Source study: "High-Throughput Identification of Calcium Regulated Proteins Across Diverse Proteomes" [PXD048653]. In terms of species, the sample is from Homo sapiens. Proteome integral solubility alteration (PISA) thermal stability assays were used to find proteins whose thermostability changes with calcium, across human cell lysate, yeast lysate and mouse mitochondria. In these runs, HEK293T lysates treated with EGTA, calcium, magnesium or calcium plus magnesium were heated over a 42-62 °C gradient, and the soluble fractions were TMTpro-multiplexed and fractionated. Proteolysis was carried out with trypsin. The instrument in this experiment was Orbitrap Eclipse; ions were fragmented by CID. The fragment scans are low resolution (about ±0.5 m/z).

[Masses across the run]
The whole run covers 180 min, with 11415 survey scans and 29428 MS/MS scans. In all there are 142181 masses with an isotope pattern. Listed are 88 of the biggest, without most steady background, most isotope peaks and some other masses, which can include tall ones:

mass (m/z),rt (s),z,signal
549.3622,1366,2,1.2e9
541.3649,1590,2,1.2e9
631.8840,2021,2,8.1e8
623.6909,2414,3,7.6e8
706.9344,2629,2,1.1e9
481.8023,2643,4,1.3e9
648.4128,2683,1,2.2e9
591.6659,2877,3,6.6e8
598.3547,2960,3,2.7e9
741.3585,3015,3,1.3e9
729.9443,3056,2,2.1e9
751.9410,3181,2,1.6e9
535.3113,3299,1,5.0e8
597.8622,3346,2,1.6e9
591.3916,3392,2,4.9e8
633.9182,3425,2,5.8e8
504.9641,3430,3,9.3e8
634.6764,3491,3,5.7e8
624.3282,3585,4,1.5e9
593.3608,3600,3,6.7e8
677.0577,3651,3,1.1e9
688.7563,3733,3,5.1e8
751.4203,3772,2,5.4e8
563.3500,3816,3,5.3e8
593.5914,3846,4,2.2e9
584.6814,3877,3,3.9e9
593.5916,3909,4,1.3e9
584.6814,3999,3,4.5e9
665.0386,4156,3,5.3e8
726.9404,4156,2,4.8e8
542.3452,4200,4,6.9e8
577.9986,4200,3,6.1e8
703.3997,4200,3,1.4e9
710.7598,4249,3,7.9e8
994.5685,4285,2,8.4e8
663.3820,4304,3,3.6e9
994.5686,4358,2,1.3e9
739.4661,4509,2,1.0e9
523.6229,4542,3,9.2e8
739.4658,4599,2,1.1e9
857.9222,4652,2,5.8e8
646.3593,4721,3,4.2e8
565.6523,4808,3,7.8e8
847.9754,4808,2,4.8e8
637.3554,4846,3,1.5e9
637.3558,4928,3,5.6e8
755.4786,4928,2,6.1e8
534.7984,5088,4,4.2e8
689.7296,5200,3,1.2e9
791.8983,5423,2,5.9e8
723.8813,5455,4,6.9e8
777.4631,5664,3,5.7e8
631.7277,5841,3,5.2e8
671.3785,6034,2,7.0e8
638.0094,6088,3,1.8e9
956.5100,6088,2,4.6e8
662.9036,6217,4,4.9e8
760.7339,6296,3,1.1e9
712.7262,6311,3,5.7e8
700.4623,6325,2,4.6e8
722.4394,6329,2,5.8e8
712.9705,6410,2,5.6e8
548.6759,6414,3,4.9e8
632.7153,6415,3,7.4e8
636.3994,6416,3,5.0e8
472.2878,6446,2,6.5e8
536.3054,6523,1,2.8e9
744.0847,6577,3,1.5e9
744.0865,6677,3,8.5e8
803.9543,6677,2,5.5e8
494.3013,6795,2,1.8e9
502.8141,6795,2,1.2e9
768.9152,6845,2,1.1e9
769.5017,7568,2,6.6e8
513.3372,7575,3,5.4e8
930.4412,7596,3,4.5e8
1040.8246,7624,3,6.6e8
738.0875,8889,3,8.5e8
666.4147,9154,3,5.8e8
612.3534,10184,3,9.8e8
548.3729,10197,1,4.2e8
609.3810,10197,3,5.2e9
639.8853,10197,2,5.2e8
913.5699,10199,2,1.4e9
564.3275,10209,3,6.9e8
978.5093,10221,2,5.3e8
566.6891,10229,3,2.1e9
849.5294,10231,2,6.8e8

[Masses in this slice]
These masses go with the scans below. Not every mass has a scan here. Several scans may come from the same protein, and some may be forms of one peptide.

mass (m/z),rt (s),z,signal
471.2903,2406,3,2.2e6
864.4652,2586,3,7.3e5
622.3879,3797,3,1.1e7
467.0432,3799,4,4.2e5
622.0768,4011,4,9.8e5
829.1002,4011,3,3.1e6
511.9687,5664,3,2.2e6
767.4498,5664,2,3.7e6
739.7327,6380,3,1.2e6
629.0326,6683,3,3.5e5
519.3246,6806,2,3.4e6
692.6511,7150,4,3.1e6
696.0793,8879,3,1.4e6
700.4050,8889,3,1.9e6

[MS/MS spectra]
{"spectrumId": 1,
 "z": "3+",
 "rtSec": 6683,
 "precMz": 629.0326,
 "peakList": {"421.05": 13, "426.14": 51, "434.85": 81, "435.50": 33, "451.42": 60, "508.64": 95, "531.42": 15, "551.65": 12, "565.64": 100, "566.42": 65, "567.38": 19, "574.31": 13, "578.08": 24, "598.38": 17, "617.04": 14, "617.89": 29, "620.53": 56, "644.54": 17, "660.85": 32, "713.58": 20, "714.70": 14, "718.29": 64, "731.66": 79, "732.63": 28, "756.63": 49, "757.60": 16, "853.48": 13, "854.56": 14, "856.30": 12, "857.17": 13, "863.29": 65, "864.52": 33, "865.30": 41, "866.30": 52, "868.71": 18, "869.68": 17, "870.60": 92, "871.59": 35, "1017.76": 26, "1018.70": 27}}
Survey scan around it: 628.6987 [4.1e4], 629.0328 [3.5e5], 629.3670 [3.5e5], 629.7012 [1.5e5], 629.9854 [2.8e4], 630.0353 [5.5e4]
Matched peaks: none made
Peptide candidates: unidentified

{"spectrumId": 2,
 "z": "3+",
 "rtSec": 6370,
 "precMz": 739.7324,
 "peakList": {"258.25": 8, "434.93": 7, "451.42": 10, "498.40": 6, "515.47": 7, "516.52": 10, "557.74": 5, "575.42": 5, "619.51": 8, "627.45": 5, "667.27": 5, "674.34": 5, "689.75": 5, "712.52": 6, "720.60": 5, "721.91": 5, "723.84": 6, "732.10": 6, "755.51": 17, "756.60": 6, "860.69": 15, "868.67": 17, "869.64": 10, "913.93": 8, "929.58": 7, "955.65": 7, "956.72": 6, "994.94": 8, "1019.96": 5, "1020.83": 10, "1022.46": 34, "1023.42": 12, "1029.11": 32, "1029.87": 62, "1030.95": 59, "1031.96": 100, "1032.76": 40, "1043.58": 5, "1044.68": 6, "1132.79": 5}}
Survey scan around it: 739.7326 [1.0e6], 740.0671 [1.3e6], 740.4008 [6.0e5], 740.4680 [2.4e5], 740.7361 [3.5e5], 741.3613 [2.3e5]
Matched peaks: 515.47 [y4] | 258.25 [y4^2+] | 732.10 [y12^2+] | 913.93 [y15^2+ +FSE] | 755.51 [b4] | 868.67 [b5 +L] | 1031.96 [b6 +Y] | 516.52 [b6^2+] | 1132.79 [b7 +T] | 1022.46 [b15^2+] | 498.40 [y4-17] | 627.45 [y5-17] | 955.65 [y8-17] | 756.60 [b4 M+1] | 869.64 [b5 M+1] | 956.72 [y8-17 M+1]
Peptide candidates: {"(tmtpro)-SFSELYTLSLQEPSRR": "90%"}

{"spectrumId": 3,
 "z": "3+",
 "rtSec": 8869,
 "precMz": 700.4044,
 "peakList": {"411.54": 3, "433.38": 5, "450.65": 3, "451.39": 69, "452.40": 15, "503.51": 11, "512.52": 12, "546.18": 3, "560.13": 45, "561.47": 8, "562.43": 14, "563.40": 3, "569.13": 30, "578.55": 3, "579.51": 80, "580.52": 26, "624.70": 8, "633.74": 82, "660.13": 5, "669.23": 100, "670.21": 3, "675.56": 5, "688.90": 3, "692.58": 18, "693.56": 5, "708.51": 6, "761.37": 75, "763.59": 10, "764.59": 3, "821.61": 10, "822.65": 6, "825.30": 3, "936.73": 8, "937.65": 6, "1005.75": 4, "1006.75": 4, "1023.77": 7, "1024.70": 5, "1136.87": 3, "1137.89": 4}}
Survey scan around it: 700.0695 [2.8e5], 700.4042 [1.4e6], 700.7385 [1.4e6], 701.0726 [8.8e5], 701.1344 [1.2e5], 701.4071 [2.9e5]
Matched peaks: 451.39 [y1 +K(tmtpro)] | 579.51 [y2 +Q] | 692.58 [y3 +L] | 763.59 [y4 +A] | 708.51 [b3 +(tmtpro)-QFQ] | 821.61 [b4 +L] | 936.73 [b5 +D] | 1023.77 [b6 +S] | 512.52 [b6^2+] | 1136.87 [b7 +L] | 569.13 [b7^2+] | 633.74 [b8^2+ +E] | 669.23 [b9^2+ +A] | 761.37 [b11^2+ +AL] | 561.47 [y2-18] | 675.56 [y3-17] | 503.51 [b6-18^2+] | 560.13 [b7-18^2+] | 624.70 [b8-18^2+] | 660.13 [b9-18^2+] | 562.43 [b2-18 or y2-17] | 452.40 [y1 M+1] | 693.56 [y3 M+1] | 764.59 [y4 M+1] | 822.65 [b4 M+1] | 937.65 [b5 M+1] | 1024.70 [b6 M+1]
Peptide candidates: {"(tmtpro)-QFQLDSLEAALQK(tmtpro)": "99%"}

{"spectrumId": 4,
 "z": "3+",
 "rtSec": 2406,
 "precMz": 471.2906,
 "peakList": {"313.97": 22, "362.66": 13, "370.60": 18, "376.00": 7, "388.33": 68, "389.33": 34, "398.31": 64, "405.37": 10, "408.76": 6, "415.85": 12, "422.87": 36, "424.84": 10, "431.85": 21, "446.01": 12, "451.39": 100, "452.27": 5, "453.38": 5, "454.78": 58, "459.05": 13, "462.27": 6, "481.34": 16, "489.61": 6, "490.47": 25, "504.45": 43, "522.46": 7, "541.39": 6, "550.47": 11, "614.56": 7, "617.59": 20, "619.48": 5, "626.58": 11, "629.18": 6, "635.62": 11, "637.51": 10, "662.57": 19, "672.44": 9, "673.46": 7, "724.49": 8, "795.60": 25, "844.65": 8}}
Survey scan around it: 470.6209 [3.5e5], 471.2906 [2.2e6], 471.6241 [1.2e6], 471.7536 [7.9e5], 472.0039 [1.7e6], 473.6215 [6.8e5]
Matched peaks: 451.39 [y1 +K(tmtpro)] | 635.62 [y3 +AI] | 795.60 [y4 +C(cam)] | 398.31 [y4^2+] | 454.78 [y5^2+ +L] | 490.47 [y6^2+ +A] | 504.45 [b3 +(tmtpro)-AGA] | 424.84 [b6^2+ +LC(cam)A] | 481.34 [b7^2+ +I] | 415.85 [b6-18^2+] | 405.37 [a2] | 617.59 [b4 or y3-18] | 452.27 [y1 M+1]
Peptide candidates: {"(tmtpro)-AGALC(cam)AIK(tmtpro)": "98%"}

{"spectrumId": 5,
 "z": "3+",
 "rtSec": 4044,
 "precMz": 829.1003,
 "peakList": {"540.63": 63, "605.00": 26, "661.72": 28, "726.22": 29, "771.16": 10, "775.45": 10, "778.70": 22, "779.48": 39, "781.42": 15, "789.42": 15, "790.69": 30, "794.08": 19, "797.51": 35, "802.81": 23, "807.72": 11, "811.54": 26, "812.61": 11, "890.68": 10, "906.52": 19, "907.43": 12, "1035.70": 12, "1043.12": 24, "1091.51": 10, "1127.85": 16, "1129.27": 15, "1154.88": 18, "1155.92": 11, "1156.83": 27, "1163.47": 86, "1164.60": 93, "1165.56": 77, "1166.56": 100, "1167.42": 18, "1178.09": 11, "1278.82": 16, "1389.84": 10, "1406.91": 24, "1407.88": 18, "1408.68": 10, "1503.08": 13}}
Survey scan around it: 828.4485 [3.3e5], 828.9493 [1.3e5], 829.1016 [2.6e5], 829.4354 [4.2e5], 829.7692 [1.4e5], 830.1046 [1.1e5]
Matched peaks: 778.70 [y6] | 906.52 [y7 +Q] | 1035.70 [y8 +E] | 1164.60 [y9 +E] | 1406.91 [y11 +EL] | 540.63 [b4^2+] | 605.00 [b5^2+ +E] | 661.72 [b6^2+ +L] | 726.22 [b7^2+ +E] | 790.69 [b8^2+ +E] | 907.43 [y7 M+1] | 1165.56 [y9 M+1] | 1407.88 [y11 M+1]
Peptide candidates: {"(tmtpro)-NK(tmtpro)IDELEEQC(cam)SEINR": "99%"}

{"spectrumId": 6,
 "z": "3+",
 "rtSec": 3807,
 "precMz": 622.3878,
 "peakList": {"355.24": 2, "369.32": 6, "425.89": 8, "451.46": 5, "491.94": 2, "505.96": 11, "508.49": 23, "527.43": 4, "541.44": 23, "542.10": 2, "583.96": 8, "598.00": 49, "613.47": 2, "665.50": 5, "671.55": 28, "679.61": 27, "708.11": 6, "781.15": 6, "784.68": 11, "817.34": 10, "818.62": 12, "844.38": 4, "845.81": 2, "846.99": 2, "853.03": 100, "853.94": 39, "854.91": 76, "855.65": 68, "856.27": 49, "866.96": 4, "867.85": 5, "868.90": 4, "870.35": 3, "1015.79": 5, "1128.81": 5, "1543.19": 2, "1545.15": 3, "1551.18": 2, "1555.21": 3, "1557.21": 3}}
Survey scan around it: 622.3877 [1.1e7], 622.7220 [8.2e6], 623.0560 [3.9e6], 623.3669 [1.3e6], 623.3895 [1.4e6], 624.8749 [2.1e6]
Matched peaks: 451.46 [y1 +K(tmtpro)] | 508.49 [y2 +G] | 671.55 [y3 +Y] | 784.68 [y4 +L] | 855.65 [y5 +A] | 1015.79 [y6 +C(cam)] | 1128.81 [y7 +L] | 369.32 [b1^2+ +(tmtpro)-K(tmtpro)] | 425.89 [b2^2+ +L] | 505.96 [b3^2+ +C(cam)] | 541.44 [b4^2+ +A] | 598.00 [b5^2+ +L] | 679.61 [b6^2+ +Y] | 708.11 [b7^2+ +G]
Peptide candidates: {"(tmtpro)-K(tmtpro)LC(cam)ALYGK(tmtpro)": "99%"}

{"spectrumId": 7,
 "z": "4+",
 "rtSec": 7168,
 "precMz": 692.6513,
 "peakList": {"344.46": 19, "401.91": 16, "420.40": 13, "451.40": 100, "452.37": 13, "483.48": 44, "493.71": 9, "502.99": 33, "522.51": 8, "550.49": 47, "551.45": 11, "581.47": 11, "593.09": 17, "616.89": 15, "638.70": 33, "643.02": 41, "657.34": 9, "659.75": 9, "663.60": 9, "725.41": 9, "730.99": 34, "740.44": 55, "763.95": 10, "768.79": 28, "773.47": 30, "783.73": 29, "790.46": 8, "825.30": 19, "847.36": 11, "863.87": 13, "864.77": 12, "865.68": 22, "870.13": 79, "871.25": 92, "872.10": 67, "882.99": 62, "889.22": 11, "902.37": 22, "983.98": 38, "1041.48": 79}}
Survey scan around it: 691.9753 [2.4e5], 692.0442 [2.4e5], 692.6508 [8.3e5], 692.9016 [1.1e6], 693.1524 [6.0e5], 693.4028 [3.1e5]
Matched peaks: 451.40 [y1 +K(tmtpro)] | 550.49 [y2 +V] | 344.46 [y3^2+ +H] | 401.91 [y4^2+ +D] | 502.99 [y6^2+ +SD] | 616.89 [y8^2+ +LD] | 902.37 [y13^2+] | 783.73 [y15^3+ +LK(tmtpro)] | 420.40 [b1 +(tmtpro)-D] | 483.48 [b3^2+ +LK(tmtpro)] | 581.47 [b5^2+ +PV] | 638.70 [b6^2+ +N] | 768.79 [b8^2+ +IF] | 825.30 [b9^2+ +L] | 882.99 [b10^2+ +D] | 983.98 [b12^2+ +SD] | 1041.48 [b13^2+ +D] | 740.44 [b14^3+ +H] | 773.47 [b15^3+ +V] | 452.37 [y1 M+1] | 551.45 [y2 M+1]
Peptide candidates: {"(tmtpro)-DLK(tmtpro)PVNIFLDSDDHVK(tmtpro)": "99%"}

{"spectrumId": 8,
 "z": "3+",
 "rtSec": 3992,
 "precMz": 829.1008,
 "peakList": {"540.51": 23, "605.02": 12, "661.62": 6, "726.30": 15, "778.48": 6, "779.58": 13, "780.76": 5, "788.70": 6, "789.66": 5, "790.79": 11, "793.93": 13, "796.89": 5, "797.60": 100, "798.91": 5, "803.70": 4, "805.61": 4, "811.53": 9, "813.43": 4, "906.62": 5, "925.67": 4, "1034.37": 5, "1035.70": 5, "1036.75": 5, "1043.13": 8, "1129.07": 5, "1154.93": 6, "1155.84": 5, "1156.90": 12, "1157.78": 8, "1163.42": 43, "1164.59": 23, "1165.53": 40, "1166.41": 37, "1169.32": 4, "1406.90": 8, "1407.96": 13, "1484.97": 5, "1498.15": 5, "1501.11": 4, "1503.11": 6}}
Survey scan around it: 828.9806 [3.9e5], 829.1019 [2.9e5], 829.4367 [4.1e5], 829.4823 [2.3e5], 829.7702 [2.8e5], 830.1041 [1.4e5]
Same precursor as scan 5. The peaks in common include that scan's b5^2+, b6^2+, b7^2+, b8^2+, y6, y7, y8 and y11.
Matched peaks: 778.48 [y6] | 906.62 [y7 +Q] | 1035.70 [y8 +E] | 1406.90 [y11 +ELE] | 540.51 [b4^2+] | 605.02 [b5^2+ +E] | 661.62 [b6^2+ +L] | 726.30 [b7^2+ +E] | 790.79 [b8^2+ +E] | 925.67 [b10-18^2+]
Peptide candidates: {"(tmtpro)-NK(tmtpro)IDELEEQC(cam)SEINR": "99%"}

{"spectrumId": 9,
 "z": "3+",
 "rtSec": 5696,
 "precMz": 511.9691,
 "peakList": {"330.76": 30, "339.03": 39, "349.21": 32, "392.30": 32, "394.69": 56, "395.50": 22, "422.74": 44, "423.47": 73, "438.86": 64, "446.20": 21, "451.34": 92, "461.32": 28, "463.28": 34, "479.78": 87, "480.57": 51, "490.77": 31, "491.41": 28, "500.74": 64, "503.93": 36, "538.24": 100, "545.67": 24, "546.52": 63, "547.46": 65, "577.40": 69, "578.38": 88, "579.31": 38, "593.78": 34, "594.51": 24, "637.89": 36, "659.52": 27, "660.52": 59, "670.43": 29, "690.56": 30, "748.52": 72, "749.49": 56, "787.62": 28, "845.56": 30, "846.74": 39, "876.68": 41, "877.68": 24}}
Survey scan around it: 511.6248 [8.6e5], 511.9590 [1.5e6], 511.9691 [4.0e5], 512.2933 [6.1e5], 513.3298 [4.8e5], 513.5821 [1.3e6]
Matched peaks: 349.21 [y3 +SSR] | 577.40 [y5 +DL] | 690.56 [y6 +L] | 546.52 [b2 +(tmtpro)-LQ] | 659.52 [b3 +L] | 787.62 [b4 +Q] | 422.74 [b5^2+ +G] | 479.78 [b6^2+ +L] | 593.78 [b8^2+ +DL]
Peptide candidates: {"(tmtpro)-LQLQGLDLSSR": "90%"}

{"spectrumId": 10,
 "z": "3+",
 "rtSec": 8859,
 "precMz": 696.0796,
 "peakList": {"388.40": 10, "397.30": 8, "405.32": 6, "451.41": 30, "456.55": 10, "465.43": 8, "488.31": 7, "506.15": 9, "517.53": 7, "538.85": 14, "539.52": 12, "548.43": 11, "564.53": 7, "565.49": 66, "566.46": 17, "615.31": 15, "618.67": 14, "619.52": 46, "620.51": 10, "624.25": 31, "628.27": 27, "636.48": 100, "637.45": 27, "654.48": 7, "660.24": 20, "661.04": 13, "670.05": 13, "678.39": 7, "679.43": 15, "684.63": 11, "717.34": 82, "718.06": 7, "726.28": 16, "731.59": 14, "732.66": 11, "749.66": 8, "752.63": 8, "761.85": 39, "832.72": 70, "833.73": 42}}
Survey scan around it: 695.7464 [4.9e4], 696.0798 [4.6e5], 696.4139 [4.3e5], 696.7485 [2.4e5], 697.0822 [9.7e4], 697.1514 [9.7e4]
Matched peaks: 451.41 [y1 +K(tmtpro)] | 565.49 [y2 +N] | 636.48 [y3 +A] | 749.66 [y4 +I] | 506.15 [y6^2+ +C(cam)T] | 628.27 [y8^2+ +PF] | 678.39 [y9^2+ +T] | 517.53 [b2 +(tmtpro)-IV] | 731.59 [b4 +TL] | 832.72 [b5 +T] | 465.43 [b6^2+ +P] | 538.85 [b7^2+ +F] | 761.85 [b11^2+] | 548.43 [y2-17] | 456.55 [b6-18^2+] | 752.63 [b11-18^2+] | 726.28 [b10^2+ or y10-18^2+] | 566.46 [y2 M+1] | 637.45 [y3 M+1] | 833.73 [b5 M+1]
Peptide candidates: {"(tmtpro)-IVTLTPFC(cam)TIANK(tmtpro)": "99%"}

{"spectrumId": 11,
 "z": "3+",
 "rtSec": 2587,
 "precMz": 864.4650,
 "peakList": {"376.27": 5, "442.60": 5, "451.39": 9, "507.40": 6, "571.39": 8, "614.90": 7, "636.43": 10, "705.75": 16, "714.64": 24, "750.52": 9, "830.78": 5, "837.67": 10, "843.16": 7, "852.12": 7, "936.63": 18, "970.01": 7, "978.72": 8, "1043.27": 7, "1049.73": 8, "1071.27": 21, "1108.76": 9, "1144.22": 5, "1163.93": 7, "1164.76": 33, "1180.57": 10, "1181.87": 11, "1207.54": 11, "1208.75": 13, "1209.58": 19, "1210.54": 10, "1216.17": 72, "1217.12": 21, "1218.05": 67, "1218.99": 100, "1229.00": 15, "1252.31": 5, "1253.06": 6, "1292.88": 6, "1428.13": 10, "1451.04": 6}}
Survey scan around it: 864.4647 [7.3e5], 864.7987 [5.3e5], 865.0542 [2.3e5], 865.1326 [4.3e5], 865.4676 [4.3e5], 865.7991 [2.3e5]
Matched peaks: 451.39 [y1 +K(tmtpro)] | 442.60 [y2^2+ +K(tmtpro)] | 571.39 [y4^2+ +EE] | 1229.00 [y5 +S] | 1428.13 [y7 +QA] | 714.64 [y7^2+] | 978.72 [y12^2+] | 1043.27 [y13^2+ +E] | 1108.76 [y14^2+ +M] | 376.27 [b1 +(tmtpro)-A] | 507.40 [b2 +M] | 636.43 [b3 +E] | 750.52 [b4 +N] | 936.63 [b6 +GE] | 1049.73 [b7 +I] | 1164.76 [b8 +D] | 1292.88 [b9 +Q] | 1451.04 [b11 +AS] | 1071.27 [b14^2+ +EEK(tmtpro)] | 705.75 [y7-18^2+]
Peptide candidates: {"(tmtpro)-AMENGEIDQASEEK(tmtpro)K(tmtpro)": "99%"}

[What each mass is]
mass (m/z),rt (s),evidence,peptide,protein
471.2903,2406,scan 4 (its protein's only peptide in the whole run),(tmtpro)-AGALC(cam)AIK(tmtpro),HEATR5A (rests on one peptide)
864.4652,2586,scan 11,(tmtpro)-AMENGEIDQASEEK(tmtpro)K(tmtpro),OSBPL1A
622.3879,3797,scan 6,(tmtpro)-K(tmtpro)LC(cam)ALYGK(tmtpro),OSBPL1A
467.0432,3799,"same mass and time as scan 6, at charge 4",(tmtpro)-K(tmtpro)LC(cam)ALYGK(tmtpro),OSBPL1A
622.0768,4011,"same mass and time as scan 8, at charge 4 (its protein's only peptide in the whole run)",(tmtpro)-NK(tmtpro)IDELEEQC(cam)SEINR,HOMER2 (rests on one peptide)
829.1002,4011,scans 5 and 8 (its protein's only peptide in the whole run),(tmtpro)-NK(tmtpro)IDELEEQC(cam)SEINR,HOMER2 (rests on one peptide)
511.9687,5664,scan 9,(tmtpro)-LQLQGLDLSSR,CENPF
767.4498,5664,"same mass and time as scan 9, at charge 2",(tmtpro)-LQLQGLDLSSR,CENPF
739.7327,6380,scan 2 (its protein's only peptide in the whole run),(tmtpro)-SFSELYTLSLQEPSRR,SIPA1 (rests on one peptide)
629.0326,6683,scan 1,no label,-
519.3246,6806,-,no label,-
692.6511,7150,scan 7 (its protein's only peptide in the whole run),(tmtpro)-DLK(tmtpro)PVNIFLDSDDHVK(tmtpro),EIF2AK4 (rests on one peptide)
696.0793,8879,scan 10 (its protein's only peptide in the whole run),(tmtpro)-IVTLTPFC(cam)TIANK(tmtpro),VPS13C (rests on one peptide)
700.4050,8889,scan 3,(tmtpro)-QFQLDSLEAALQK(tmtpro),CENPF

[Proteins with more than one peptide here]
- Scans 3 and 9: 2 peptides of Centromere protein F (CENPF, P49454). These scans cover residues 38-50 and 1643-1653 of its 3114 residues.
- Scans 6 and 11: 2 peptides of Oxysterol-binding protein-related protein 1 (OSBPL1A, Q9BXW6). These scans cover residues 767-774 and 880-894 of its 950 residues.